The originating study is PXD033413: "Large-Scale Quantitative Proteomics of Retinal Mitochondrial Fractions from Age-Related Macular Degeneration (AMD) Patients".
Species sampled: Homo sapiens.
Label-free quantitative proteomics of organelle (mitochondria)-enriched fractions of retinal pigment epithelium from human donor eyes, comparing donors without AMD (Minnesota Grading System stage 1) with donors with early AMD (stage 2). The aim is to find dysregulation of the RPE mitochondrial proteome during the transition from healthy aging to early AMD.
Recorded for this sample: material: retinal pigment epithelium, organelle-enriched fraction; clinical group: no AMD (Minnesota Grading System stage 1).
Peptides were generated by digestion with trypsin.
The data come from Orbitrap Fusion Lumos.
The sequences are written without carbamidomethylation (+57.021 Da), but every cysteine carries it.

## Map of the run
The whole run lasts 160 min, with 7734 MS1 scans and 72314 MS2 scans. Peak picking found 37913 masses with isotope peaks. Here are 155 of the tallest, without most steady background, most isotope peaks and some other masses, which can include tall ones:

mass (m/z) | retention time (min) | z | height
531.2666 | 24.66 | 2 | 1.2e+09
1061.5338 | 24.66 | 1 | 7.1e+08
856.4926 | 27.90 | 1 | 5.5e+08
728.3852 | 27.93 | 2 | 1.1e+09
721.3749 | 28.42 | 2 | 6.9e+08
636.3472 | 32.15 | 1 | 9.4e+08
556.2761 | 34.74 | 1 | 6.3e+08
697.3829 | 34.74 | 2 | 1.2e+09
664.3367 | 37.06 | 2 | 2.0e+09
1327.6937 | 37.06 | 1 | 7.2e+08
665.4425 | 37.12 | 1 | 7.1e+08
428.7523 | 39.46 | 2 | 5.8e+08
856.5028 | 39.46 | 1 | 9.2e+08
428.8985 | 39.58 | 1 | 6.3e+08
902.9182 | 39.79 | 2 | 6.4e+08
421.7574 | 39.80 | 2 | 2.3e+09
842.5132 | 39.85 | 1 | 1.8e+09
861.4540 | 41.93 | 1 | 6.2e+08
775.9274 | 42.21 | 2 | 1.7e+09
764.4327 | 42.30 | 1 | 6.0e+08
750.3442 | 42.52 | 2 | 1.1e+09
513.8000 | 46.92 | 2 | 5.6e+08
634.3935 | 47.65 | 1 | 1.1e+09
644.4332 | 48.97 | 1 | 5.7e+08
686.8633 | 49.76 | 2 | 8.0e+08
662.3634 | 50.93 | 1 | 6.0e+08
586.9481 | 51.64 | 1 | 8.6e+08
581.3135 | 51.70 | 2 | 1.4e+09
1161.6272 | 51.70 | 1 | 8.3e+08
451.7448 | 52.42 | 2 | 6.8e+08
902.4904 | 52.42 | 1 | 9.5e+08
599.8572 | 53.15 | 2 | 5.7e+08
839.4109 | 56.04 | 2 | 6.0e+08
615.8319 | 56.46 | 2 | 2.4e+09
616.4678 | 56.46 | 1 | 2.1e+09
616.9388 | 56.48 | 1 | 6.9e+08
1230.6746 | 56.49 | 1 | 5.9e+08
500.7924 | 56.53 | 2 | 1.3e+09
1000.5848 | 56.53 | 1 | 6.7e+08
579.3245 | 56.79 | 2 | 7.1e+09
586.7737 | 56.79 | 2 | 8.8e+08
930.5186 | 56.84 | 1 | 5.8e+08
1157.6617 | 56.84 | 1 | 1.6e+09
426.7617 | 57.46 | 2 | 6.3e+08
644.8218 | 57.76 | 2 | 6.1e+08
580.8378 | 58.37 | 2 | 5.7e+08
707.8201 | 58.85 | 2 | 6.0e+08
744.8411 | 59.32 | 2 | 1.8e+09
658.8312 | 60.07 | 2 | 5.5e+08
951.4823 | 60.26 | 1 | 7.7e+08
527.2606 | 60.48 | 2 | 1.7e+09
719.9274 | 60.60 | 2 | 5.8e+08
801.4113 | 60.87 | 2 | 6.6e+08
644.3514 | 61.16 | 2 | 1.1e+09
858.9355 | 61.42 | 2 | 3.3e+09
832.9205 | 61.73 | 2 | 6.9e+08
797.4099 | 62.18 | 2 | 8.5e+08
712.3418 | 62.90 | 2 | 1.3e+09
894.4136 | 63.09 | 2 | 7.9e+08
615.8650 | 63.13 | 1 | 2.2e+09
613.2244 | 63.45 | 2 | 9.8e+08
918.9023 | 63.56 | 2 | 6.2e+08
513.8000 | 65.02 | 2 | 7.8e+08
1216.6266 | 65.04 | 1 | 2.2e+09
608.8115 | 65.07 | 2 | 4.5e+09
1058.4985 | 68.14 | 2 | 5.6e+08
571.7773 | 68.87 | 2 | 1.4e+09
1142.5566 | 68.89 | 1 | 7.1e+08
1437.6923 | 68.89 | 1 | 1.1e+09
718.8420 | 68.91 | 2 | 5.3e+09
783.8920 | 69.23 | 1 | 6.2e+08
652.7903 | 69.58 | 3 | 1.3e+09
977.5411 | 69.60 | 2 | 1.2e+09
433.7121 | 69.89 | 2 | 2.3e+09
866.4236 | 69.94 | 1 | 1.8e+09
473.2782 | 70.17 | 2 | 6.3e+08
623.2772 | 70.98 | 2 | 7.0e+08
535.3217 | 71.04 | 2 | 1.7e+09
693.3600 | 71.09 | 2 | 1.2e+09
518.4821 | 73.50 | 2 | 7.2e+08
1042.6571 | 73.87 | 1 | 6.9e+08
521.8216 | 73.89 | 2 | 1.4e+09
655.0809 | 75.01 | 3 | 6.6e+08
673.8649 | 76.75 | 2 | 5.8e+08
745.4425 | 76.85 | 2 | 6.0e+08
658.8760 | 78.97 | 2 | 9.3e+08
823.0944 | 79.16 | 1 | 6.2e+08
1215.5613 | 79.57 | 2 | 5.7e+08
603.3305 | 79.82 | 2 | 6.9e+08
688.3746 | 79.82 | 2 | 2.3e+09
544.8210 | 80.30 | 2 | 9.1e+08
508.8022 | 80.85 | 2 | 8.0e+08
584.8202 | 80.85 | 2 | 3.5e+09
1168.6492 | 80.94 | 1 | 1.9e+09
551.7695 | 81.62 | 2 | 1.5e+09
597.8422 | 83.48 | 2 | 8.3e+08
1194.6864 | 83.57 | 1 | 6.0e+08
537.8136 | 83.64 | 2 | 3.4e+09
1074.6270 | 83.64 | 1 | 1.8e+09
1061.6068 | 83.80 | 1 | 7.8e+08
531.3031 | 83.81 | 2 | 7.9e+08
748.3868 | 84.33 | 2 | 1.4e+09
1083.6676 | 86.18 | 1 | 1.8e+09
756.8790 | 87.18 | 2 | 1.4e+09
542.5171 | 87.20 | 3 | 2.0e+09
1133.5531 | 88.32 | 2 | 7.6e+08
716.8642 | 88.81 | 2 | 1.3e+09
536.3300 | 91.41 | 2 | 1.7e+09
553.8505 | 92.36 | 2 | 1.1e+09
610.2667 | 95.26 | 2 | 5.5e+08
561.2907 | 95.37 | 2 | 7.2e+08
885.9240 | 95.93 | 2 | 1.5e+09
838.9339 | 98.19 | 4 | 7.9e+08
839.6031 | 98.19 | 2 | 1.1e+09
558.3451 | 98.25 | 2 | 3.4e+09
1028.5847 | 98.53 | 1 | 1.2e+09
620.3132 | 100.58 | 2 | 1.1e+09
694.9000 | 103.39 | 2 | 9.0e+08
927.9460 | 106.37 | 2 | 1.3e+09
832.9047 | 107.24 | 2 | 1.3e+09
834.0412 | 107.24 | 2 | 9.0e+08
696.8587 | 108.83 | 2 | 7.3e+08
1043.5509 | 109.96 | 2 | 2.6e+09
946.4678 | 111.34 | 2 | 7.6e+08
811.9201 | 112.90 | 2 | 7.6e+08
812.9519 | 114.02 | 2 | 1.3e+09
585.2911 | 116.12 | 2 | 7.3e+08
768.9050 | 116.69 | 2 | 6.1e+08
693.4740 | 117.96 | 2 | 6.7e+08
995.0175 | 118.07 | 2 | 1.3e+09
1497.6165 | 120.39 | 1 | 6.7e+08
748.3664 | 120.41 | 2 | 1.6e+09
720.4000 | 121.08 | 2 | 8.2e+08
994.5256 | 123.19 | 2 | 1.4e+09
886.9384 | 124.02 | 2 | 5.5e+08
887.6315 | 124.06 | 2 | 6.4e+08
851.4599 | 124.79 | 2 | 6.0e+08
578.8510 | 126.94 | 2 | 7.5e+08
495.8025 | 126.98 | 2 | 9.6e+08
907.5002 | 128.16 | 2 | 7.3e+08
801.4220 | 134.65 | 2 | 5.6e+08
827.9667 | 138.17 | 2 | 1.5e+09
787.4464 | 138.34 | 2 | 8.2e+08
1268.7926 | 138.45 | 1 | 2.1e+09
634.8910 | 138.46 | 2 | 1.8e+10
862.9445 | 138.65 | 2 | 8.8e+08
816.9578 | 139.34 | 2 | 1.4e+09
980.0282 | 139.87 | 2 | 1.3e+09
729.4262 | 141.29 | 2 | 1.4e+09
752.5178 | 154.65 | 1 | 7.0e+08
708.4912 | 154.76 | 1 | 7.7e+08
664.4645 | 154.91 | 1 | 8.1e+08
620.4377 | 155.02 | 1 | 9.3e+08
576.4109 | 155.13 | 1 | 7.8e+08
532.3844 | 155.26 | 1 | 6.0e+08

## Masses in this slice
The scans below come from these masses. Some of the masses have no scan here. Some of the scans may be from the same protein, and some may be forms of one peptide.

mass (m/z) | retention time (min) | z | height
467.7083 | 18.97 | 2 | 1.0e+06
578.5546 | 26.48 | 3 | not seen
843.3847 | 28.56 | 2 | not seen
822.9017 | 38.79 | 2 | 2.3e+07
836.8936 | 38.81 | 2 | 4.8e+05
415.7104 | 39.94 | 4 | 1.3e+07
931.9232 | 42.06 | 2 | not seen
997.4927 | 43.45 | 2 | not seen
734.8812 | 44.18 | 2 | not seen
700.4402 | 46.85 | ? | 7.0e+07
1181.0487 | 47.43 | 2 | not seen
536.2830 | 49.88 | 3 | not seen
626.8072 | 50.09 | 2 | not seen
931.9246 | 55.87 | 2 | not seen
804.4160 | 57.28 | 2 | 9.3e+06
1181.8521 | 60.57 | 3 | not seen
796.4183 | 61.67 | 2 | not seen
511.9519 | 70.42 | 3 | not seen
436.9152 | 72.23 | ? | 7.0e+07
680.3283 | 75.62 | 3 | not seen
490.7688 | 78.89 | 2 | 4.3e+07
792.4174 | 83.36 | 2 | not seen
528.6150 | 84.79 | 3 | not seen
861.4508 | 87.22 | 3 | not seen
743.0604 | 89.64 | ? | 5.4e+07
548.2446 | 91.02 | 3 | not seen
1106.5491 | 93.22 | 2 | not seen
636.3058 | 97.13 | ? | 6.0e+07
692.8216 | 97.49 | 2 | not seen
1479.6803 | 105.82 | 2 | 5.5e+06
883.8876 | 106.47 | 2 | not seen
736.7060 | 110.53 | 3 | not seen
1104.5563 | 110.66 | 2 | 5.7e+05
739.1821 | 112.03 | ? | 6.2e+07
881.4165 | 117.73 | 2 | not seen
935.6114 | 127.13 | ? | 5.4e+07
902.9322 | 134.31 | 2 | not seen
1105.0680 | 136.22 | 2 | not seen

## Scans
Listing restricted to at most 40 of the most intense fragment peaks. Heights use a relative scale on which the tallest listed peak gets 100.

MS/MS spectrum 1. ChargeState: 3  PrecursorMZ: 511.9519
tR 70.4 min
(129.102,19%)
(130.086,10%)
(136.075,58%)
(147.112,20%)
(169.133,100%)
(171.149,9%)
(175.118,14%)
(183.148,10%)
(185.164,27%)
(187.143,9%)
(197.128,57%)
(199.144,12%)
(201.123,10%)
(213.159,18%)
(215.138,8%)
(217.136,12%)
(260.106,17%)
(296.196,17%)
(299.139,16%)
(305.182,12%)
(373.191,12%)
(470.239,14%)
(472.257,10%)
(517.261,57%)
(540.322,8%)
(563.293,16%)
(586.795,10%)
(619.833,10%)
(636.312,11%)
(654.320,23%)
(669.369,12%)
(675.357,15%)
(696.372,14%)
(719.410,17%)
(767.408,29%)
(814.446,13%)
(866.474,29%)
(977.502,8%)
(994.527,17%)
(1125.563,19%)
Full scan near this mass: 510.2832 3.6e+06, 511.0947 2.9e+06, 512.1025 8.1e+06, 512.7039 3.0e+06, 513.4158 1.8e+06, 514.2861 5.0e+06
Match: PVVIMQVIHPDGTK
Probability correct: 0.99
Alternative assignments: none
Protein: NAD-capped RNA hydrolase NUDT12 (NUDT12, Q9BQG2)
Labelled peaks:
  147.112 y(1)
  305.182 y(3)
  517.261 y(5)
  654.320 y(6)
  767.408 y(7)
  866.474 y(8)
  994.527 y(9)
  1125.563 y(10)
  563.293 y(10) 2+
  619.833 y(11) 2+
  669.369 y(12) 2+
  197.128 b(2)
  296.196 b(3)
  540.322 b(5)
  129.102 y(1)-H2O
  130.086 y(1)-NH3
  636.312 y(6)-H2O
  977.502 y(9)-NH3
  169.133 a(2)
  171.149 internal-VV-CO
  185.164 internal-VI-CO
  199.144 internal-VV
  213.159 internal-VI
  260.106 internal-MQ
  373.191 internal-IMQ
  472.257 internal-VIMQ

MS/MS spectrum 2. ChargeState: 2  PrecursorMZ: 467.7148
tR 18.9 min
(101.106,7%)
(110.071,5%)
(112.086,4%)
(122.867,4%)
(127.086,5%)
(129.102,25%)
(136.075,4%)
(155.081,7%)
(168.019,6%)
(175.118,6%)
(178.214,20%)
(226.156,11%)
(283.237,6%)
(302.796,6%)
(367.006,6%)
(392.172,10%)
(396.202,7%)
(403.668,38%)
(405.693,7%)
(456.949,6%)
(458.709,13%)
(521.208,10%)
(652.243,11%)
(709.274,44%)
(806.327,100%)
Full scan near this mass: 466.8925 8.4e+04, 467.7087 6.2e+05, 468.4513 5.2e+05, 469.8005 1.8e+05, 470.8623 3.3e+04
Match: KPGMEGCR
Probability correct: 0.99
Alternative assignments: none
Protein: Integrin beta-8 (ITGB8, P26012)
Labelled peaks:
  175.118 y(1)
  392.172 y(3)
  521.208 y(4)
  652.243 y(5)
  709.274 y(6)
  806.327 y(7)
  403.668 y(7) 2+
  226.156 b(2)
  396.202 b(4)-H2O
  101.106 a(1)
  458.709 precursor-H2O 2+
  127.086 internal-PG-CO
  155.081 internal-PG
  112.086 imm. R-NH3

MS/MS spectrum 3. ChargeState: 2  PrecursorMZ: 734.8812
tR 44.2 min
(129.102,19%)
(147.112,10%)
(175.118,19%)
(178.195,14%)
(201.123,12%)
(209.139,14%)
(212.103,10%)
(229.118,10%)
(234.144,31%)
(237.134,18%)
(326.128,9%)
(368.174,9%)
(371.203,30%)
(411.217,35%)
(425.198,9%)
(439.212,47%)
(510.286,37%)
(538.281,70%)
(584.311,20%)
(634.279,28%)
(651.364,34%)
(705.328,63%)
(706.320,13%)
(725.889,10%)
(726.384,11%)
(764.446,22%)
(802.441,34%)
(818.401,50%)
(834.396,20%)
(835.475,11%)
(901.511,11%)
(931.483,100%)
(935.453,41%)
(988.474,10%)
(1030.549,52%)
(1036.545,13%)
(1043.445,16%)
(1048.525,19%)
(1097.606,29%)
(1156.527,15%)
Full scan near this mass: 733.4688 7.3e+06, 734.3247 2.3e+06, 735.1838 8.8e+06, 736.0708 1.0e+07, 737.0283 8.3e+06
Match: LGMHVIIAGNNDSK
Probability correct: 0.99
Alternative assignments: none
Protein: Polyprenol dehydrogenase (DHRSX, Q8N5I4)
Labelled peaks:
  147.112 y(1)
  234.144 y(2)
  634.279 y(6)
  818.401 y(8)
  931.483 y(9)
  1030.549 y(10)
  584.311 y(11) 2+
  439.212 b(4)
  538.281 b(5)
  651.364 b(6)
  764.446 b(7)
  835.475 b(8)
  129.102 y(1)-H2O
  411.217 a(4)
  510.286 a(5)
  209.139 internal-HV-CO
  237.134 internal-HV
  326.128 internal-GMH
  368.174 internal-MHV
  425.198 internal-GMHV

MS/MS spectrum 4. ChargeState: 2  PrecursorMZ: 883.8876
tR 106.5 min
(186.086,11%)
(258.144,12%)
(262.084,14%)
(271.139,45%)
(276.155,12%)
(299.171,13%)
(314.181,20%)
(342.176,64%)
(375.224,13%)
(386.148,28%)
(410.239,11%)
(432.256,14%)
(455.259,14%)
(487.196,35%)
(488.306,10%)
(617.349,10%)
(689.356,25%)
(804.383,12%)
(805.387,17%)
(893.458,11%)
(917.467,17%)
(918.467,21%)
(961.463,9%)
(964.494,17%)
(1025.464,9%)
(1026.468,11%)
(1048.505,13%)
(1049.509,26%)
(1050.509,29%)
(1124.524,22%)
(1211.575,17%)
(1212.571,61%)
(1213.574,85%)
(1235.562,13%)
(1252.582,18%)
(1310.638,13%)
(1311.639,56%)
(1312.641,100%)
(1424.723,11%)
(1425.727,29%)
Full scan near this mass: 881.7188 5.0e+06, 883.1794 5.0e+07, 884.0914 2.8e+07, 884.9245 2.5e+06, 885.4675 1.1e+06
Match: TCD(-h2o)GVQCAFEELVEK
Probability correct: 0.85
Alternative assignments: none
Protein: Ras-related protein Rab-18 (RAB18, Q9NP72)
Labelled peaks:
  276.155 y(2)
  375.224 y(3)
  488.306 y(4)
  617.349 y(5)
  893.458 y(7)
  964.494 y(8)
  1124.524 y(9)
  1252.582 y(10)
  262.084 b(2)
  258.144 y(2)-H2O
  1235.562 y(10)-NH3

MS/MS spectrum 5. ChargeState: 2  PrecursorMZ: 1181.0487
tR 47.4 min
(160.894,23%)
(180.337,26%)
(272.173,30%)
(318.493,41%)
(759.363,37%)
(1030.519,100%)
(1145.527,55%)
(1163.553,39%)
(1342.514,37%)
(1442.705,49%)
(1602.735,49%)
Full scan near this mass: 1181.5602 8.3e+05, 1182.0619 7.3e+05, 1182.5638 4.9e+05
Match: LCLKEDCPSLN(deam)GVHNTSYPR
Probability correct: 0.90
Alternative assignments: none
Protein: NAD-capped RNA hydrolase NUDT12 (NUDT12, Q9BQG2)
Labelled peaks:
  272.173 y(2)
  1030.519 y(9)
  1145.527 y(10)
  1442.705 y(13)
  1602.735 y(14)
  759.363 b(6)

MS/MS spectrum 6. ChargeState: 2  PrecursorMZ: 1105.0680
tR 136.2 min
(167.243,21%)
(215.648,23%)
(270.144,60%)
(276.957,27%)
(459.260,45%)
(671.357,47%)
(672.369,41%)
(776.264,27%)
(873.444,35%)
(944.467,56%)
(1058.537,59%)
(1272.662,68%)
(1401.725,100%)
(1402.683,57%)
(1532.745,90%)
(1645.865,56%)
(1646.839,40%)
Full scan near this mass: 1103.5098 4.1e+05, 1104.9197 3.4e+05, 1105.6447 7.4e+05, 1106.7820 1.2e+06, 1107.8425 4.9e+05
Match: SSLYLLMETLNATTPHYVR
Probability correct: 0.90
Alternative assignments: none
Protein: Unconventional myosin-Vc (MYO5C, Q9NQX4)
Labelled peaks:
  671.357 y(5)
  873.444 y(7)
  1058.537 y(9)
  1272.662 y(11)
  1401.725 y(12)
  1532.745 y(13)
  1645.865 y(14)
  270.144 b(3)-H2O

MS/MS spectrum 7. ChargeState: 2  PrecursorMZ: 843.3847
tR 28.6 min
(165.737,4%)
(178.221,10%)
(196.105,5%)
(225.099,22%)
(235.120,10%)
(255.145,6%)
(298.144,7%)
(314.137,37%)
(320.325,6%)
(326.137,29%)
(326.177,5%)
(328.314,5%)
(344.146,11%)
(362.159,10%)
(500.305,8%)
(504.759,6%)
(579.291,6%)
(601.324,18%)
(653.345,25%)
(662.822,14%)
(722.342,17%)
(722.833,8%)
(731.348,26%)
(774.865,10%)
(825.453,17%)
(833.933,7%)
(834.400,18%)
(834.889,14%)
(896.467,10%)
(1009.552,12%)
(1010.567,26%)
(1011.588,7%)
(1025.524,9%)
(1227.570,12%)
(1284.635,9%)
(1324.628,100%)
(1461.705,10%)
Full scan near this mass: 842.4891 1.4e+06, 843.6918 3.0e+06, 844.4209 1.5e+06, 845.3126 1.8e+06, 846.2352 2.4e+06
Match: HSHPSDEKDFSFPR
Probability correct: 0.99
Alternative assignments: none
Protein: Anion exchange protein 2 (SLC4A2, P04920)
Labelled peaks:
  653.345 y(5)
  896.467 y(7)
  1025.524 y(8)
  1227.570 y(10)
  1324.628 y(11)
  662.822 y(11) 2+
  1461.705 y(12)
  731.348 y(12) 2+
  774.865 y(13) 2+
  225.099 b(2)
  362.159 b(3)
  255.145 y(2)-NH3
  722.342 y(12)-H2O 2+
  722.833 y(12)-NH3 2+
  344.146 b(3)-H2O
  834.400 precursor-H2O 2+
  834.889 precursor-NH3 2+
  235.120 internal-HP

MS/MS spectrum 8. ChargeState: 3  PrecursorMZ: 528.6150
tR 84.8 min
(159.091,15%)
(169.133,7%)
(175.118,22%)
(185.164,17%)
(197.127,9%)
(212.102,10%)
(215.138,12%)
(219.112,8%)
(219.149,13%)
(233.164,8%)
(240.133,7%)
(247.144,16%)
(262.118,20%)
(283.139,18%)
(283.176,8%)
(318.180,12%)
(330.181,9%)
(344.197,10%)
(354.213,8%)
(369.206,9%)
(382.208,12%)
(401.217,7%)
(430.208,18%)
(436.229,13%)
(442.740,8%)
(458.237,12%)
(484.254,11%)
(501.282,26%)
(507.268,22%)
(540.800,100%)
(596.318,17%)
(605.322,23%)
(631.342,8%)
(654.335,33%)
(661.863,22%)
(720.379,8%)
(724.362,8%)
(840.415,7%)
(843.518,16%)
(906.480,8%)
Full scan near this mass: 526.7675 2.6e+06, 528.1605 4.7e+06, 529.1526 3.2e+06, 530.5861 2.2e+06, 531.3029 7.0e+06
Match: GGFLEPVFPPRPDR
Probability correct: 0.90
Alternative assignments: none
Protein: Polyprenol dehydrogenase (DHRSX, Q8N5I4)
Labelled peaks:
  175.118 y(1)
  369.206 y(6) 2+
  442.740 y(7) 2+
  540.800 y(9) 2+
  605.322 y(10) 2+
  661.863 y(11) 2+
  262.118 b(3)
  720.379 y(6)-NH3
  596.318 y(10)-H2O 2+
  318.180 internal-GFL
  344.197 internal-PVF
Likely also present: GGTWFAGFGR, charge 2, m/z 528.26; its peaks: y(4) 436.229, y(5) 507.268, y(6) 654.335, y(7) 840.415

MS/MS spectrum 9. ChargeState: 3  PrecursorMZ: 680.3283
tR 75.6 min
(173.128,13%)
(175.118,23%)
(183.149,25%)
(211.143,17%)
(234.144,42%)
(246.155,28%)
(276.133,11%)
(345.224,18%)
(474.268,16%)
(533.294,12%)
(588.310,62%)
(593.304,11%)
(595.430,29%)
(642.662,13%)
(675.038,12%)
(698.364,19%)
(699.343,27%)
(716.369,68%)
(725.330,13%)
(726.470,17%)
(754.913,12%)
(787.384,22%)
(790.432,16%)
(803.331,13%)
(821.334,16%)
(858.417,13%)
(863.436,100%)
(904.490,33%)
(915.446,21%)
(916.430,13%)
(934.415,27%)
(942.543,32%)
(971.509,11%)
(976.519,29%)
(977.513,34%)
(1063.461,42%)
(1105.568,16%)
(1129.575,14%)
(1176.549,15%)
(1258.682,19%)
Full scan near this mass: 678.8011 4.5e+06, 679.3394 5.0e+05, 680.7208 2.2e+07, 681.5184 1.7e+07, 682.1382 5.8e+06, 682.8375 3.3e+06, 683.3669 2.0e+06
Match: MKEDTESLEIFQNEVAR
Probability correct: 0.99
Alternative assignments: none
Protein: Endoplasmic reticulum resident protein 44 (ERP44, Q9BS26)
Labelled peaks:
  175.118 y(1)
  246.155 y(2)
  345.224 y(3)
  474.268 y(4)
  588.310 y(5)
  716.369 y(6)
  863.436 y(7)
  976.519 y(8)
  1105.568 y(9)
  821.334 b(7)
  934.415 b(8)
  1063.461 b(9)
  1176.549 b(10)
  698.364 y(6)-H2O
  699.343 y(6)-NH3
  803.331 b(7)-H2O
  276.133 internal-FQ

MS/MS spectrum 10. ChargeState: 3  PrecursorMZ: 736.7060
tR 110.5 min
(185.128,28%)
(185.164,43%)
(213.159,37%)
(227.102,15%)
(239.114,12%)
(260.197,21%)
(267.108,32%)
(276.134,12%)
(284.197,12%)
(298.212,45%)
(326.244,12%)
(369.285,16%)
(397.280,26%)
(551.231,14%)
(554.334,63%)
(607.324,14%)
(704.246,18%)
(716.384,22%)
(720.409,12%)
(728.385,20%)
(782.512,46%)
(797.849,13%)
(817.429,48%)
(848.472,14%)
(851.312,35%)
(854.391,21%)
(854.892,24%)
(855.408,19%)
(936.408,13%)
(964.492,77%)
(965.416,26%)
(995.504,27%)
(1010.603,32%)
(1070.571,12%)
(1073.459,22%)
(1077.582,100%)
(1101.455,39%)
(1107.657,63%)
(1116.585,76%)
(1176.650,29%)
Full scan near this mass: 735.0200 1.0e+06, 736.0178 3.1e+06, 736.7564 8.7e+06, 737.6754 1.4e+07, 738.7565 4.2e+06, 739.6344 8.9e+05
Match: HENCYFLHPPMPALLQLK
Probability correct: 0.99
Alternative assignments: none
Protein: NAD-capped RNA hydrolase NUDT12 (NUDT12, Q9BQG2)
Labelled peaks:
  260.197 y(2)
  782.512 y(7)
  1010.603 y(9)
  1107.657 y(10)
  554.334 y(10) 2+
  267.108 b(2)
  704.246 b(5)
  851.312 b(6)
  1101.455 b(8)
  551.231 b(8) 2+
  797.849 b(13) 2+
  854.391 b(14) 2+
  239.114 a(2)
  1073.459 a(8)
  298.212 internal-ALL
  607.324 internal-PPMPAL
  854.892 b(14) 2+ isotope

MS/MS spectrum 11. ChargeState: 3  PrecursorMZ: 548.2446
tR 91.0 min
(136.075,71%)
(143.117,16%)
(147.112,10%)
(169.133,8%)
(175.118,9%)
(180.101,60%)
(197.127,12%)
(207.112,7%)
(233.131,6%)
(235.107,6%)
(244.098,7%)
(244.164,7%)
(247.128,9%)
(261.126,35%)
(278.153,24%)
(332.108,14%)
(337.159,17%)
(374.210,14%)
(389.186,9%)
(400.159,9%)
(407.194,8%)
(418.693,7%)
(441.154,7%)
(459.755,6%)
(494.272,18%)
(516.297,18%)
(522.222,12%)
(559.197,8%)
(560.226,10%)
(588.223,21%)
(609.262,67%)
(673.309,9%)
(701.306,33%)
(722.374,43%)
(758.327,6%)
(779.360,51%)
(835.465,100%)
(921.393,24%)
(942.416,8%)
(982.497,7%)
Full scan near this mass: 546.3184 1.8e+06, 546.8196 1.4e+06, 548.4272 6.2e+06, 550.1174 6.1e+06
Match: GMDHFLYGLSDEMK
Probability correct: 0.99
Alternative assignments: none
Protein: Presequence protease, mitochondrial (PITRM1, Q5JRX3)
Labelled peaks:
  147.112 y(1)
  278.153 y(2)
  407.194 y(3)
  522.222 y(4)
  779.360 y(7)
  942.416 y(8)
  441.154 b(4)
  588.223 b(5)
  701.306 b(6)
  921.393 b(8)
  261.126 y(2)-NH3
  389.186 y(3)-H2O
  560.226 a(5)
  673.309 a(6)
  332.108 internal-SDE
  400.159 internal-DHF
  136.075 imm. Y

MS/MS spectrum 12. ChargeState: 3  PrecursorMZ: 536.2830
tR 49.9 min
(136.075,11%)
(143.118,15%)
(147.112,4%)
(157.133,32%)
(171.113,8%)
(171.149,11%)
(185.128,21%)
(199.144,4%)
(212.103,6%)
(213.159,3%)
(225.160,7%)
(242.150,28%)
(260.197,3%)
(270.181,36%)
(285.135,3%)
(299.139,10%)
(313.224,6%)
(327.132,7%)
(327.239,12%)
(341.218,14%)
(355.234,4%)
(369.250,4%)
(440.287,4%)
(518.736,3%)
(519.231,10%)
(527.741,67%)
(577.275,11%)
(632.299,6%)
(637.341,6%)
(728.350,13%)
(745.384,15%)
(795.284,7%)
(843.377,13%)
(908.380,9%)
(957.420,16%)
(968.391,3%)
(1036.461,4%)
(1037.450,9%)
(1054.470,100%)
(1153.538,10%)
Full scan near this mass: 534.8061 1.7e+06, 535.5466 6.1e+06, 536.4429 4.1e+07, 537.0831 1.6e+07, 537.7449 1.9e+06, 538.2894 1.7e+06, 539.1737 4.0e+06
Match: LAGIVVPNDGNCHLK
Probability correct: 0.99
Alternative assignments: none
Protein: Integrin beta-8 (ITGB8, P26012)
Labelled peaks:
  147.112 y(1)
  260.197 y(2)
  728.350 y(6)
  843.377 y(7)
  957.420 y(8)
  1054.470 y(9)
  527.741 y(9) 2+
  1153.538 y(10)
  577.275 y(10) 2+
  185.128 b(2)
  242.150 b(3)
  355.234 b(4)
  1036.461 y(9)-H2O
  1037.450 y(9)-NH3
  518.736 y(9)-H2O 2+
  519.231 y(9)-NH3 2+
  157.133 a(2)
  327.239 a(4)
  143.118 internal-GI-CO
  171.113 internal-GI
  171.149 internal-VV-CO
  199.144 internal-VV
  212.103 internal-PN
  213.159 internal-IV
  270.181 internal-GIV
  327.132 internal-PND
  341.218 internal-AGIV
  369.250 internal-GIVV

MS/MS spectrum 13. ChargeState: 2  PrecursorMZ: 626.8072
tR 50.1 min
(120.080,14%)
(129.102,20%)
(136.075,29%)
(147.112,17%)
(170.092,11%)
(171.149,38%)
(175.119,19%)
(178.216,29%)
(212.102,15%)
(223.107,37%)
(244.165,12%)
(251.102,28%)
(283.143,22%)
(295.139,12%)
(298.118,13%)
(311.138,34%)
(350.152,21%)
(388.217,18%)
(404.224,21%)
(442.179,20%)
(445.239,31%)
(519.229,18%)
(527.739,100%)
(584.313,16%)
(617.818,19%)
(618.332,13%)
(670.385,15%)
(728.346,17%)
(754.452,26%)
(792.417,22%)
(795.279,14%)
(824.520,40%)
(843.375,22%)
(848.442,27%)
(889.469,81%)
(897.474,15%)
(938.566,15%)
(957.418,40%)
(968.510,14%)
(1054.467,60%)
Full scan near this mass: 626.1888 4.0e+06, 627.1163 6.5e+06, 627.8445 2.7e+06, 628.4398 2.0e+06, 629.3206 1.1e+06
Against scan 12, this peptide measures about 354.23 Da lighter. Shared peaks include that scan's y(1), y(6), y(7), y(8), y(9) and y(9) 2+.
Match: VVPNDGNCHLK
Probability correct: 0.99
Alternative assignments: none
Protein: Integrin beta-8 (ITGB8, P26012)
Labelled peaks:
  147.112 y(1)
  728.346 y(6)
  843.375 y(7)
  957.418 y(8)
  1054.467 y(9)
  527.739 y(9) 2+
  129.102 y(1)-H2O
  519.229 y(9)-NH3 2+
  171.149 a(2)

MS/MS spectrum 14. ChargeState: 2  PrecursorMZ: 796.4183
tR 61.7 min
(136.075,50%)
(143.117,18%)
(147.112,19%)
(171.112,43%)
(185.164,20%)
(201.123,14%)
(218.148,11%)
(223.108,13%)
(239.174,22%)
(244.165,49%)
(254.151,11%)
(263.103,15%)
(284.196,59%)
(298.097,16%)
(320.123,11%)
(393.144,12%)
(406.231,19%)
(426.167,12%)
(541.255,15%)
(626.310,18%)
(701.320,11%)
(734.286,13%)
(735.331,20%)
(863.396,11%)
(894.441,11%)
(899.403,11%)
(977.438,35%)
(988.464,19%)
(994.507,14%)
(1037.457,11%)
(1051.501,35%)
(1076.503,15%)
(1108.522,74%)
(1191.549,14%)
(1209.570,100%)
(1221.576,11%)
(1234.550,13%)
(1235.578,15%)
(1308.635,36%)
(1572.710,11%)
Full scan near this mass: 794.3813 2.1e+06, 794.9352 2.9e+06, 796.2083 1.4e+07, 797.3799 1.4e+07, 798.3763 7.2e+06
Match: VAIVTGGTD(-h2o)GIGYSTAK
Probability correct: 0.65
Alternative assignments: VAIVTGGT(-h2o)DGIGYSTAK [0.20]
Too few site-determining ions to place the modification firmly.
Protein: Polyprenol dehydrogenase (DHRSX, Q8N5I4)
Labelled peaks for the leading candidate:
  147.112 y(1)
  218.148 y(2)
  406.231 y(4)
  626.310 y(6)
  1051.501 y(11)
  1108.522 y(12)
  1209.570 y(13)
  1308.635 y(14)
  171.112 b(2)
  284.196 b(3)
  201.123 y(2)-NH3
  1191.549 y(13)-H2O
  143.117 a(2)
  136.075 imm. Y

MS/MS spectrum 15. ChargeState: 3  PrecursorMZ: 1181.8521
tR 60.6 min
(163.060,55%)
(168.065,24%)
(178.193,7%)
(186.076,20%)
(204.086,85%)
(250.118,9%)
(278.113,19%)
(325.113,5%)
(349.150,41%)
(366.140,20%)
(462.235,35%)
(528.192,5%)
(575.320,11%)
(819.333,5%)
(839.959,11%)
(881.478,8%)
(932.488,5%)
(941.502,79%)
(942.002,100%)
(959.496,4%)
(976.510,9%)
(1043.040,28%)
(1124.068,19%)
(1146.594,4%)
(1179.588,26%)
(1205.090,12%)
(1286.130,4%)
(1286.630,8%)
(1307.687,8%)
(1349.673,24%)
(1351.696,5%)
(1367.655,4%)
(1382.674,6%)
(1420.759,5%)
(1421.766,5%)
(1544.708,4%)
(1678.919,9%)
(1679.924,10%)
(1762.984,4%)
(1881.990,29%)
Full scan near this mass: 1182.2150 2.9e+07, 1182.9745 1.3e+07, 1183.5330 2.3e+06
Match: NYAIIKPIGFN(HexNAc2Hex9)ETAK
Probability correct: 0.90
Alternative assignments: none
Protein: Integrin beta-8 (ITGB8, P26012)
Labelled peaks:
  976.510 y(9)
  278.113 b(2)
  349.150 b(3)
  462.235 b(4)
  575.320 b(5)
  250.118 a(2)
  168.065 oxonium HexNAc-2H2O
  186.076 oxonium HexNAc-H2O
  204.086 oxonium HexNAc
  366.140 oxonium HexHexNAc
  528.192 oxonium Hex2HexNAc
  839.959 Y0 2+
  941.502 Y1 2+
  1043.040 Y2 2+
  1124.068 Y3 2+
  1205.090 Y4 2+
  1286.130 Y5 2+
  1678.919 Y0
  1881.990 Y1
  942.002 Y1 2+ isotope
  1286.630 Y5 2+ isotope
  1679.924 Y0 isotope

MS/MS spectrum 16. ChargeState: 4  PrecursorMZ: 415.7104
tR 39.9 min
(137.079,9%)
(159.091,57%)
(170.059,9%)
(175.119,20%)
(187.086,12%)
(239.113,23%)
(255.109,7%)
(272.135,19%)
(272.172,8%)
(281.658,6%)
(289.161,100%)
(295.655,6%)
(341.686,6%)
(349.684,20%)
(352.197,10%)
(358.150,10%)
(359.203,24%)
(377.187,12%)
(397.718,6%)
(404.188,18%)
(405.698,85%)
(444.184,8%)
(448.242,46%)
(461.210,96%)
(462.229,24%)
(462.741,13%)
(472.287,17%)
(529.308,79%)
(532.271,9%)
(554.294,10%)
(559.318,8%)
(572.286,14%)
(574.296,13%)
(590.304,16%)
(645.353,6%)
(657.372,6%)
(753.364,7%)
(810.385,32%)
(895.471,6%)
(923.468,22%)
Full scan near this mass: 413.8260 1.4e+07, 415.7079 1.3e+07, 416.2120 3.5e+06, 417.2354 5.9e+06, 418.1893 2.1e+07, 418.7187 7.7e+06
Match: THLTHYGIYLGDNR
Probability correct: 0.99
Alternative assignments: none
Protein: Lecithin retinol acyltransferase (LRAT, O95237)
Labelled peaks:
  175.119 y(1)
  289.161 y(2)
  404.188 y(3)
  461.210 y(4)
  574.296 y(5)
  239.113 b(2)
  352.197 b(3)
  590.304 b(5)
  295.655 b(5) 2+
  753.364 b(6)
  377.187 b(6) 2+
  810.385 b(7)
  405.698 b(7) 2+
  923.468 b(8)
  272.135 y(2)-NH3
  444.184 y(4)-NH3
  895.471 a(8)
Likely also present: GGWGISPR, charge 2, m/z 415.22; its peaks: y(2) 272.172, b(4) 358.150, y(3) 359.203, y(4) 472.287, y(5) 529.308

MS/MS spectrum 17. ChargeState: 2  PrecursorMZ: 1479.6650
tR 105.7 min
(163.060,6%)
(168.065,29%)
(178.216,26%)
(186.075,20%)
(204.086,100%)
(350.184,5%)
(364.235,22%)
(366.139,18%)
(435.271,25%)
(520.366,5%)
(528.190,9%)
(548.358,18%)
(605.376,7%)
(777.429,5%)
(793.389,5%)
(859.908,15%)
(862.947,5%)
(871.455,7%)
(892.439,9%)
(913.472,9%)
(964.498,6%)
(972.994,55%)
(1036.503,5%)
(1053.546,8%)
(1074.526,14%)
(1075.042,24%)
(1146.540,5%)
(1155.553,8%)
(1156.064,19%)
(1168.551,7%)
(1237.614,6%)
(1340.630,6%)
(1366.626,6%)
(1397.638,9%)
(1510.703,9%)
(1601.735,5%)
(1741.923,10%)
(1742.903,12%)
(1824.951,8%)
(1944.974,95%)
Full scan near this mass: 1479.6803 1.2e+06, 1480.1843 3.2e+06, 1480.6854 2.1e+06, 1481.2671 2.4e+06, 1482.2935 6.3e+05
Match: LLHALGGDDFLGMLN(HexNAc2Hex5)R
Probability correct: 0.90
Alternative assignments: none
Protein: Prenylcysteine oxidase 1 (PCYOX1, Q9UHG3)
Labelled peaks:
  364.235 b(3)
  435.271 b(4)
  548.358 b(5)
  605.376 b(6)
  777.429 b(8)
  892.439 b(9)
  168.065 oxonium HexNAc-2H2O
  186.075 oxonium HexNAc-H2O
  204.086 oxonium HexNAc
  366.139 oxonium HexHexNAc
  528.190 oxonium Hex2HexNAc
  871.455 Y0 2+
  972.994 Y1 2+
  1074.526 Y2 2+
  1155.553 Y3 2+
  1741.923 Y0
  1944.974 Y1
  1156.064 Y3 2+ isotope

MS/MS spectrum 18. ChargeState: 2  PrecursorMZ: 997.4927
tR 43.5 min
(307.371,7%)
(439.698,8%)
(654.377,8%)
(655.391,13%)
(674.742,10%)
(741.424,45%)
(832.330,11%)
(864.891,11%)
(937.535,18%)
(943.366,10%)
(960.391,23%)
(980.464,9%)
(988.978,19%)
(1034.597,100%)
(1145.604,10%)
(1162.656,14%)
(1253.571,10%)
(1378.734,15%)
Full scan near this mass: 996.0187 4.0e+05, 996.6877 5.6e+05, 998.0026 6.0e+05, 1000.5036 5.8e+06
Match: KDNEESEQPPVPGTPTLR
Probability correct: 0.90
Alternative assignments: none
Protein: ATP-binding cassette sub-family C member 4 (ABCC4, O15439)
Labelled peaks:
  741.424 y(7)
  1034.597 y(10)
  1162.656 y(11)
  1378.734 y(13)
  832.330 b(7)
  960.391 b(8)
  1253.571 b(11)
  943.366 b(8)-NH3
  988.978 precursor-NH3 2+

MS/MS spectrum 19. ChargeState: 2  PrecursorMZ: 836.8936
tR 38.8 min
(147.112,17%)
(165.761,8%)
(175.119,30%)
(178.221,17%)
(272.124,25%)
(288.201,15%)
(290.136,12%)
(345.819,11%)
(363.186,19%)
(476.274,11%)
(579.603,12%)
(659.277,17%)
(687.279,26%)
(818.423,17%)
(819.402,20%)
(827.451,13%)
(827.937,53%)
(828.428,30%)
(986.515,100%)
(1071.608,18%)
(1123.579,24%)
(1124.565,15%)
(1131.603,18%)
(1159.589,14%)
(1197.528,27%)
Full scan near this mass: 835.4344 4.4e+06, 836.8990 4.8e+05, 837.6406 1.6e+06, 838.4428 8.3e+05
Match: STTMEHPS(fo)LGQLSEK
Probability correct: 0.35
Alternative assignments: none
Protein: Integrin beta-8 (ITGB8, P26012), if the peptide is right
Labelled peaks:
  147.112 y(1)
  363.186 y(3)
  476.274 y(4)
  986.515 y(9)
  1123.579 y(10)
  290.136 b(3)
  687.279 b(6)
  1197.528 b(11)
  272.124 b(3)-H2O

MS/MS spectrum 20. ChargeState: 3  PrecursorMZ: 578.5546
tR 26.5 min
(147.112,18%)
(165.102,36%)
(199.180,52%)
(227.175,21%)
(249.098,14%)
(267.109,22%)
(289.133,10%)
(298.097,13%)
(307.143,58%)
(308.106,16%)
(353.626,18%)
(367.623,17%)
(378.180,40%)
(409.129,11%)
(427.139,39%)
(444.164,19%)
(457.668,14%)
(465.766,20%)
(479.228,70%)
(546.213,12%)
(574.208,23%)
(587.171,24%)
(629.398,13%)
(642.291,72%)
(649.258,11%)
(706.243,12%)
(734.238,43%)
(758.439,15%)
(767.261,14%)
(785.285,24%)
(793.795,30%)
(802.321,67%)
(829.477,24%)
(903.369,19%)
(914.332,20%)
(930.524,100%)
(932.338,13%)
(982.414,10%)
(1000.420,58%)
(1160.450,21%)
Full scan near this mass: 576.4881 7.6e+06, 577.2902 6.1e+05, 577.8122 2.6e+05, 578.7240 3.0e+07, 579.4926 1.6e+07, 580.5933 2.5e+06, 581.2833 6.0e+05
Match: FCEHCPTCYTACK
Probability correct: 0.99
Alternative assignments: none
Protein: Integrin beta-8 (ITGB8, P26012)
Labelled peaks:
  147.112 y(1)
  307.143 y(2)
  378.180 y(3)
  479.228 y(4)
  642.291 y(5)
  802.321 y(6)
  903.369 y(7)
  1000.420 y(8)
  1160.450 y(9)
  649.258 y(10) 2+
  793.795 y(12) 2+
  308.106 b(2)
  574.208 b(4)
  734.238 b(5)
  367.623 b(5) 2+
  932.338 b(7)
  289.133 y(2)-H2O
  982.414 y(8)-H2O
  914.332 b(7)-H2O
  457.668 b(7)-H2O 2+
  546.213 a(4)
  706.243 a(5)
  249.098 internal-EH-H2O
  267.109 internal-EH
  298.097 internal-HC
  409.129 internal-CEH-H2O
  427.139 internal-CEH
  587.171 internal-CEHC
Likely also present: IITAESGKPLK, charge 2, m/z 578.85; its peaks: b(2) 227.175, y(6) 629.398, y(7) 758.439, y(8) 829.477, y(9) 930.524

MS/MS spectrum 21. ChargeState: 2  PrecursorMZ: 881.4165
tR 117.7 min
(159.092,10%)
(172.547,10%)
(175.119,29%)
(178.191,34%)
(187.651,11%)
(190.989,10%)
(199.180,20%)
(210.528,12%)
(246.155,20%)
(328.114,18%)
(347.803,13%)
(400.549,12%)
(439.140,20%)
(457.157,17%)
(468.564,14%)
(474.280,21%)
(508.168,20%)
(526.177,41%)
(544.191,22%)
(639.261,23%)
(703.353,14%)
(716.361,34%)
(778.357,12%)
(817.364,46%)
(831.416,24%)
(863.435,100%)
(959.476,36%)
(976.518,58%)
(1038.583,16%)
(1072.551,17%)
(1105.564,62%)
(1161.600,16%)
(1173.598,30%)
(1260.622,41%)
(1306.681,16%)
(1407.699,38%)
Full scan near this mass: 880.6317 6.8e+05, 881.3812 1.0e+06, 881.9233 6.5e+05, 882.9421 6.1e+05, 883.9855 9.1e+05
Compared with scan 9, this peptide measures about 277.14 Da lighter. Shared peaks include scan 9's y(1), y(2), y(6), y(7), y(8) and y(9). Moved by the same mass: that scan's b(7) to 544.191 (b(5) here).
Match: (pyro)-EDTESLEIFQNEVAR
Probability correct: 0.70
Alternative assignments: none
Protein: Endoplasmic reticulum resident protein 44 (ERP44, Q9BS26), if the peptide is right
Labelled peaks:
  175.119 y(1)
  246.155 y(2)
  716.361 y(6)
  863.435 y(7)
  976.518 y(8)
  1105.564 y(9)
  328.114 b(3)
  457.157 b(4)
  544.191 b(5)
  439.140 b(4)-H2O
  526.177 b(5)-H2O
  639.261 b(6)-H2O

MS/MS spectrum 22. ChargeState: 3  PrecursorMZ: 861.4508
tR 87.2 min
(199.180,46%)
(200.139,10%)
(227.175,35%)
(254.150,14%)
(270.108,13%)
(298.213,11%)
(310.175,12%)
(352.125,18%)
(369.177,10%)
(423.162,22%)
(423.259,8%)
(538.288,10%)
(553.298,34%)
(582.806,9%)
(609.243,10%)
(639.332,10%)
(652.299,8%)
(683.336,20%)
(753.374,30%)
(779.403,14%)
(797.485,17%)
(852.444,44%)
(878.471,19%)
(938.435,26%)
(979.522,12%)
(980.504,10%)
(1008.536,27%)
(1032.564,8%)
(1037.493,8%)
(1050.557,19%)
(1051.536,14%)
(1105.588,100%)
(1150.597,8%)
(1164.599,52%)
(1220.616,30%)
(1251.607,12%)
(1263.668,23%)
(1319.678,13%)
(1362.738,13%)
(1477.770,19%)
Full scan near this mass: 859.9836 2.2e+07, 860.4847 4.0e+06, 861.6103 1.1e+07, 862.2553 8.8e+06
Match: unidentified

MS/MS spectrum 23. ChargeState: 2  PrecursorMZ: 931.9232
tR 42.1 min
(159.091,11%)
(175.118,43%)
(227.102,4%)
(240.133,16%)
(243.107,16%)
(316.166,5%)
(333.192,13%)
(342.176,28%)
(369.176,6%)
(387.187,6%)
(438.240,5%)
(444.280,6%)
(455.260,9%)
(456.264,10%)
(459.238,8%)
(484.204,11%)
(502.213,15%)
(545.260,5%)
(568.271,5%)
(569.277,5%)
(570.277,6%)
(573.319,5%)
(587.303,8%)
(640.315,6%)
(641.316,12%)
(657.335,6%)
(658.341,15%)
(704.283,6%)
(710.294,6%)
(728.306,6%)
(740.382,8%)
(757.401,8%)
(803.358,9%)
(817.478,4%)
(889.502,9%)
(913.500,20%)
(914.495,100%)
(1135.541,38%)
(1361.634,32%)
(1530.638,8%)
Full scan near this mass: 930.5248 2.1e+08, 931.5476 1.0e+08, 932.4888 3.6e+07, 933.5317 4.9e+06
Match: EKEDPEPSTD(-h2o)GTYVWK
Probability correct: 0.20
Alternative assignments: EKEDPEPSTDGT(-h2o)YVWK [0.05]; EKEDPEPST(-h2o)DGTYVWK [0.05]; EKEDPEPS(-h2o)TDGTYVWK [0.05]
Too few site-determining ions to place the modification firmly.
Protein: Prenylcysteine oxidase 1 (PCYOX1, Q9UHG3), if the peptide is right
Labelled peaks for the leading candidate:
  333.192 y(2)
  1135.541 y(10)
  568.271 y(10) 2+
  1361.634 y(12)
  803.358 y(14) 2+
  387.187 b(3)
  502.213 b(4)
  728.306 b(6)
  316.166 y(2)-NH3
  240.133 b(2)-H2O
  369.176 b(3)-H2O
  484.204 b(4)-H2O
  710.294 b(6)-H2O
  159.091 imm. W

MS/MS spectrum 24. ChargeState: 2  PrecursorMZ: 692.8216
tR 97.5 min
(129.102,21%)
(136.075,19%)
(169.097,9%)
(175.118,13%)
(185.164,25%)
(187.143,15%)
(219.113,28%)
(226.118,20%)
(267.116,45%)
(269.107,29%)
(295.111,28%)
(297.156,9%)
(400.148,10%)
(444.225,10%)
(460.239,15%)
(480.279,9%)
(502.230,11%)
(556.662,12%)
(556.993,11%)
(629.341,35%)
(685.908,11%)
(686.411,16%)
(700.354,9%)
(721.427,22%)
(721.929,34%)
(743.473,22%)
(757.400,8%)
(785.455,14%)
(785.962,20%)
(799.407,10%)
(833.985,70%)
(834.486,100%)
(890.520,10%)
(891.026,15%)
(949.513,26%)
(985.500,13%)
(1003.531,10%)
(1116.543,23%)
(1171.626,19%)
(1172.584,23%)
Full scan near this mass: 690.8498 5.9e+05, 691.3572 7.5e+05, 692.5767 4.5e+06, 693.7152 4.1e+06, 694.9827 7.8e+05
Match: MHMWVEDVLD(-h2o)K
Probability correct: 0.30
Alternative assignments: MHMWVED(-h2o)VLDK [0.05]
Too few site-determining ions to place the modification firmly.
Protein: Prenylcysteine oxidase 1 (PCYOX1, Q9UHG3), if the peptide is right
Labelled peaks for the leading candidate:
  700.354 y(6)
  985.500 y(8)
  1116.543 y(9)
  269.107 b(2)
  400.148 b(3)
  129.102 y(1)-H2O
  226.118 y(2)-H2O

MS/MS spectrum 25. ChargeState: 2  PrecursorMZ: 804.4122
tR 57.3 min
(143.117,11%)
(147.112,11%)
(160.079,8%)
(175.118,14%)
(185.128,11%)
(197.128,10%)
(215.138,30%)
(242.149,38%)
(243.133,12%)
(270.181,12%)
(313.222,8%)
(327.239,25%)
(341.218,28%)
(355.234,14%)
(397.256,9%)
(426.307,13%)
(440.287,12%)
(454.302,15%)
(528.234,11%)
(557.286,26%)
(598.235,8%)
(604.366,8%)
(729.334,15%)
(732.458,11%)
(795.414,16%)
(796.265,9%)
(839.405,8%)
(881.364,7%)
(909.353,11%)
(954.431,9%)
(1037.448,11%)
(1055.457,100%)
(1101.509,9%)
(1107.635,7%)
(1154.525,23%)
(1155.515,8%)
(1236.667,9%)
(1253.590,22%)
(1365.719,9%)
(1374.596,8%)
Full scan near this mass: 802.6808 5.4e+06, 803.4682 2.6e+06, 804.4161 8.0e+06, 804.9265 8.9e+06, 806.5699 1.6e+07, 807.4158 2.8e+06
Against scan 12, the neutral mass is about 0.98 Da heavier. The peaks in common include that scan's b(2), b(3), b(4) and y(1). Shifted by that mass, divided by the ion's charge: scan 12's y(6) to 729.334, y(9) to 1055.457, y(9) 2+ to 528.234, y(10) to 1154.525.
Match: LAGIVVPNDGN(deam)CHLK
Probability correct: 0.98
Alternative assignments: none
Protein: Integrin beta-8 (ITGB8, P26012)
Labelled peaks:
  147.112 y(1)
  397.256 y(3)
  557.286 y(4)
  729.334 y(6)
  1055.457 y(9)
  528.234 y(9) 2+
  1154.525 y(10)
  1253.590 y(11)
  185.128 b(2)
  242.149 b(3)
  355.234 b(4)
  454.302 b(5)
  1037.448 y(9)-H2O
  327.239 a(4)
  426.307 a(5)
  795.414 precursor-H2O 2+
  197.128 internal-VP
  270.181 internal-GIV
  341.218 internal-AGIV

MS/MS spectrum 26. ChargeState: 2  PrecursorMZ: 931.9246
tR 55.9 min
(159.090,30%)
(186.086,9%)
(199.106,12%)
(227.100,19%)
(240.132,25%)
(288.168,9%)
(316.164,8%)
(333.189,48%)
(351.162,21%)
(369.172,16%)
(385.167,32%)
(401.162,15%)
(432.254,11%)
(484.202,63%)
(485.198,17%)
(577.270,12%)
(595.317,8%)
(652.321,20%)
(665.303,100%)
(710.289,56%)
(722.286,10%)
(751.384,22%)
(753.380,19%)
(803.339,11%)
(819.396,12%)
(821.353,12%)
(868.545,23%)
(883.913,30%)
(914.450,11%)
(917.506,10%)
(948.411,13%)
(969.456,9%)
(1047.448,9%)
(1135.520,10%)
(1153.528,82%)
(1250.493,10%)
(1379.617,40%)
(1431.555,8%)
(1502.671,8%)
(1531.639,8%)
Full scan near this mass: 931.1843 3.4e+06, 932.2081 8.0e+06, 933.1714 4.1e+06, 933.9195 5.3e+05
Match: (pyro)-EKEDPEPSTDGTYVWK
Probability correct: 0.70
Alternative assignments: none
Protein: Prenylcysteine oxidase 1 (PCYOX1, Q9UHG3), if the peptide is right
Labelled peaks:
  333.189 y(2)
  432.254 y(3)
  595.317 y(4)
  753.380 y(6)
  969.456 y(8)
  1153.528 y(10)
  577.270 y(10) 2+
  1379.617 y(12)
  240.132 b(2)
  369.172 b(3)
  484.202 b(4)
  710.289 b(6)
  1431.555 b(13)
  316.164 y(2)-NH3
  1135.520 y(10)-H2O
  803.339 y(14)-H2O 2+
  351.162 b(3)-H2O
  1250.493 b(12)-H2O
  401.162 internal-PSTD
  159.090 imm. W

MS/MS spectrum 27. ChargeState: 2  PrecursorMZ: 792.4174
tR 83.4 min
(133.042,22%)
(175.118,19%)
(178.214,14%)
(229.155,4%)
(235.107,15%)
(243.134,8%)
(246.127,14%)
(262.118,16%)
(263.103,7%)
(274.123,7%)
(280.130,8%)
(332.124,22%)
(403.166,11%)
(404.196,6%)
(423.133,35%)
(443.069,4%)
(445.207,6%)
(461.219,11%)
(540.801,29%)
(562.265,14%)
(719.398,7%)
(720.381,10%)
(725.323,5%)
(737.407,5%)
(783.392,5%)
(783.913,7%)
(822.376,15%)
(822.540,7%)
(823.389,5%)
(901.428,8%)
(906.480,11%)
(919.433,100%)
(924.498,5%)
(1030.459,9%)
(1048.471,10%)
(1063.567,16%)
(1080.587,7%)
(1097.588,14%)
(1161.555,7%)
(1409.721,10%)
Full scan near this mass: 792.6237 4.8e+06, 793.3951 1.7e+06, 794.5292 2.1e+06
The same neutral mass as scan 8, in a different charge state. Recurring here: scan 8's b(3), y(1) and y(9) 2+.
Match: GGFLEPVFPPRPDR
Probability correct: 0.90
Alternative assignments: none
Protein: Polyprenol dehydrogenase (DHRSX, Q8N5I4)
Labelled peaks:
  175.118 y(1)
  737.407 y(6)
  1080.587 y(9)
  540.801 y(9) 2+
  262.118 b(3)
  1409.721 b(13)
  719.398 y(6)-H2O
  720.381 y(6)-NH3
  1063.567 y(9)-NH3
  783.913 precursor-NH3 2+

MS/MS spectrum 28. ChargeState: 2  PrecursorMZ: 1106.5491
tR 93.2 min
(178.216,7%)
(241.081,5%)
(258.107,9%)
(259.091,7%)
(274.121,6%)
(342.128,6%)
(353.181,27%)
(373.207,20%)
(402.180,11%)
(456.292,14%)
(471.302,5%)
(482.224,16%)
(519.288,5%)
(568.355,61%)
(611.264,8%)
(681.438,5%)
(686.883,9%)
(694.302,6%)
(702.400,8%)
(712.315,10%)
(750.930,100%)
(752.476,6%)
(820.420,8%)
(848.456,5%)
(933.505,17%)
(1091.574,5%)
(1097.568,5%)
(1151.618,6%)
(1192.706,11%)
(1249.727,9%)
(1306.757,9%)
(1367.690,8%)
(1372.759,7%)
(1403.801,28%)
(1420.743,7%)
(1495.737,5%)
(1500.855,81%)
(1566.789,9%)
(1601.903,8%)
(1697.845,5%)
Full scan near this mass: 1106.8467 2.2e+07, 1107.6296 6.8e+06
Match: LCQLNYTDIKDYLAQPEK
Probability correct: 0.90
Alternative assignments: none
Protein: NAD-capped RNA hydrolase NUDT12 (NUDT12, Q9BQG2)
Labelled peaks:
  373.207 y(3)
  848.456 y(7)
  1091.574 y(9)
  1420.743 y(12)
  1697.845 y(14)
  274.121 b(2)
  402.180 b(3)
  1566.789 y(13)-NH3
  1097.568 precursor-H2O 2+

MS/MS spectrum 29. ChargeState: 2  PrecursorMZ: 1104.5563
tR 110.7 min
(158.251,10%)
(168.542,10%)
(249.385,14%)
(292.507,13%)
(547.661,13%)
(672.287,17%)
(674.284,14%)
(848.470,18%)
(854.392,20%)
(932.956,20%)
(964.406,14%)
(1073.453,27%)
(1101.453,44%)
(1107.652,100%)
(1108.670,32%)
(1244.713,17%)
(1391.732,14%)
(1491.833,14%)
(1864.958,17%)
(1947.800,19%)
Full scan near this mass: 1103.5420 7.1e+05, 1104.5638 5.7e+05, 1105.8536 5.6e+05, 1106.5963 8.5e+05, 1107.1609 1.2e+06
Same neutral mass as scan 10, in a different charge state and at about the same time. The peaks in common include that scan's b(8), b(14) 2+ and y(10).
Match: HENCYFLHPPMPALLQLK
Probability correct: 0.60
Alternative assignments: none
Protein: NAD-capped RNA hydrolase NUDT12 (NUDT12, Q9BQG2), if the peptide is right
Labelled peaks:
  1107.652 y(10)
  1244.713 y(11)
  964.406 b(7)
  1101.453 b(8)
  854.392 b(14) 2+
  1073.453 a(8)

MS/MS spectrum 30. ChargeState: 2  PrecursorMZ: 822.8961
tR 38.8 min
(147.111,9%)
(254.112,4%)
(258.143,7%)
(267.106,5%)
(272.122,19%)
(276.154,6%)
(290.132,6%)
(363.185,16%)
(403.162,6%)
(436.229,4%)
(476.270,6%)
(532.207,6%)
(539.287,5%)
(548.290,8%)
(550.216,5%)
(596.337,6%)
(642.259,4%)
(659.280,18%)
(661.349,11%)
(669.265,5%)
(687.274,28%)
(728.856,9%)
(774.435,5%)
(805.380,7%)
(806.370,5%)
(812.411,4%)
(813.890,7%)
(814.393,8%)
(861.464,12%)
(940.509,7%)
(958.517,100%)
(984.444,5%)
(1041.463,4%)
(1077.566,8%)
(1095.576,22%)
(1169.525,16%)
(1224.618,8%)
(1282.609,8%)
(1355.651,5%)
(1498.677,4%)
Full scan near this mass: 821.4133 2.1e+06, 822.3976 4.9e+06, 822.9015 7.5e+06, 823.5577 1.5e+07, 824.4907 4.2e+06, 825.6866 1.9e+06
Match: STTMEHPSLGQLSEK
Probability correct: 0.99
Alternative assignments: none
Protein: Integrin beta-8 (ITGB8, P26012)
Labelled peaks:
  147.111 y(1)
  276.154 y(2)
  363.185 y(3)
  476.270 y(4)
  661.349 y(6)
  774.435 y(7)
  861.464 y(8)
  958.517 y(9)
  1095.576 y(10)
  548.290 y(10) 2+
  1224.618 y(11)
  1355.651 y(12)
  728.856 y(13) 2+
  290.132 b(3)
  550.216 b(5)
  687.274 b(6)
  984.444 b(9)
  1041.463 b(10)
  1169.525 b(11)
  1282.609 b(12)
  1498.677 b(14)
  258.143 y(2)-H2O
  940.509 y(9)-H2O
  1077.566 y(10)-H2O
  539.287 y(10)-H2O 2+
  272.122 b(3)-H2O
  403.162 b(4)-H2O
  532.207 b(5)-H2O
  669.265 b(6)-H2O
  659.280 a(6)
  813.890 precursor-H2O 2+
  267.106 internal-EH
  596.337 internal-PSLGQL
  814.393 precursor-H2O 2+ isotope

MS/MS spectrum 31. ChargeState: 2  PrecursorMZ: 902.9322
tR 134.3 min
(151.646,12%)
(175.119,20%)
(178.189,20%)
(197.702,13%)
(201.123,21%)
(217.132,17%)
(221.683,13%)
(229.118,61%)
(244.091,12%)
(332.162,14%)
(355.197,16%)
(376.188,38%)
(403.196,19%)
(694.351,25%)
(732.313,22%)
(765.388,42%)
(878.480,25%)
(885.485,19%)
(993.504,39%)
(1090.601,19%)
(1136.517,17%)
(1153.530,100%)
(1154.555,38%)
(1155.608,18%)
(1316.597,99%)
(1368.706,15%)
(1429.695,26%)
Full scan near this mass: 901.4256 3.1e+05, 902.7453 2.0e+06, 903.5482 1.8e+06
Match: VEFLYCDLASMTSIR
Probability correct: 0.99
Alternative assignments: none
Protein: Polyprenol dehydrogenase (DHRSX, Q8N5I4)
Labelled peaks:
  175.119 y(1)
  694.351 y(6)
  765.388 y(7)
  878.480 y(8)
  993.504 y(9)
  1153.530 y(10)
  1316.597 y(11)
  1429.695 y(12)
  229.118 b(2)
  376.188 b(3)
  1136.517 y(10)-NH3
  201.123 a(2)

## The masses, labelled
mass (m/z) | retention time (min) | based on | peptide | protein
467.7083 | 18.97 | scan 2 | KPGMEGCR | ITGB8
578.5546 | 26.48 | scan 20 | FCEHCPTCYTACK | ITGB8
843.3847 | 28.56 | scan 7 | HSHPSDEKDFSFPR | SLC4A2
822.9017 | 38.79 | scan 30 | STTMEHPSLGQLSEK | ITGB8
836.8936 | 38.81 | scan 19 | STTMEHPS(fo)LGQLSEK (only a guess) | ITGB8, if the peptide is right
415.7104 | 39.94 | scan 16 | THLTHYGIYLGDNR | LRAT
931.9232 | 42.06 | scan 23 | EKEDPEPSTD(-h2o)GTYVWK (only a guess) | PCYOX1, if the peptide is right
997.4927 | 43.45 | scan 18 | KDNEESEQPPVPGTPTLR | ABCC4
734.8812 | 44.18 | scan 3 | LGMHVIIAGNNDSK | DHRSX
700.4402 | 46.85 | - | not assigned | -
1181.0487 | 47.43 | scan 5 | LCLKEDCPSLN(deam)GVHNTSYPR | NUDT12
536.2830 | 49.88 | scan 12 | LAGIVVPNDGNCHLK | ITGB8
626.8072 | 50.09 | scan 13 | VVPNDGNCHLK | ITGB8
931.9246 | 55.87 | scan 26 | (pyro)-EKEDPEPSTDGTYVWK (uncertain) | PCYOX1, if the peptide is right
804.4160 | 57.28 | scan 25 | LAGIVVPNDGN(deam)CHLK | ITGB8
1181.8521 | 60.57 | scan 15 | NYAIIKPIGFN(HexNAc2Hex9)ETAK | ITGB8
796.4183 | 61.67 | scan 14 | VAIVTGGTD(-h2o)GIGYSTAK (site uncertain) | DHRSX
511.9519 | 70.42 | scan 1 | PVVIMQVIHPDGTK | NUDT12
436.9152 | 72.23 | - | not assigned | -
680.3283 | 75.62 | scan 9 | MKEDTESLEIFQNEVAR | ERP44
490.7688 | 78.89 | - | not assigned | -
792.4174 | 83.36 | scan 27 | GGFLEPVFPPRPDR | DHRSX
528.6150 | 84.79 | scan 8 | GGFLEPVFPPRPDR | DHRSX
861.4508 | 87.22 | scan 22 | not assigned | -
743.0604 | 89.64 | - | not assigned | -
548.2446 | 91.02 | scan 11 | GMDHFLYGLSDEMK | PITRM1
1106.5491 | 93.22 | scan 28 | LCQLNYTDIKDYLAQPEK | NUDT12
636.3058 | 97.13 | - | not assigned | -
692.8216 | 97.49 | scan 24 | MHMWVEDVLD(-h2o)K (only a guess) | PCYOX1, if the peptide is right
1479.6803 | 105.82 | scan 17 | LLHALGGDDFLGMLN(HexNAc2Hex5)R | PCYOX1
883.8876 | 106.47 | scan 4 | TCD(-h2o)GVQCAFEELVEK | RAB18
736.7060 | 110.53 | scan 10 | HENCYFLHPPMPALLQLK | NUDT12
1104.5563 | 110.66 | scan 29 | HENCYFLHPPMPALLQLK (uncertain) | NUDT12, if the peptide is right
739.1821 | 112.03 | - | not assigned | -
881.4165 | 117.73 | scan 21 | (pyro)-EDTESLEIFQNEVAR (uncertain) | ERP44, if the peptide is right
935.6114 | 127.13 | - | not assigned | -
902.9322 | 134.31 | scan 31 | VEFLYCDLASMTSIR | DHRSX
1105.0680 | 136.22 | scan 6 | SSLYLLMETLNATTPHYVR | MYO5C

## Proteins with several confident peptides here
- Scans 1, 5, 10 and 28: 4 peptides of NAD-capped RNA hydrolase NUDT12 (NUDT12, Q9BQG2). These scans cover residues 176-193, 244-261, 301-320 and 323-336 of its 462 residues. Scan 29 may belong here too.
- Scans 2, 12, 13, 15, 20, 25 and 30: 6 peptides of Integrin beta-8 (ITGB8, P26012). These scans cover residues 296-310, 317-331, 413-420, 446-460 and 623-635 of its 769 residues. Scan 19 may belong here too.
- Scans 3, 8, 14, 27 and 31: 4 peptides of Polyprenol dehydrogenase (DHRSX, Q8N5I4). These scans cover residues 31-61, 66-79 and 96-110 of its 330 residues.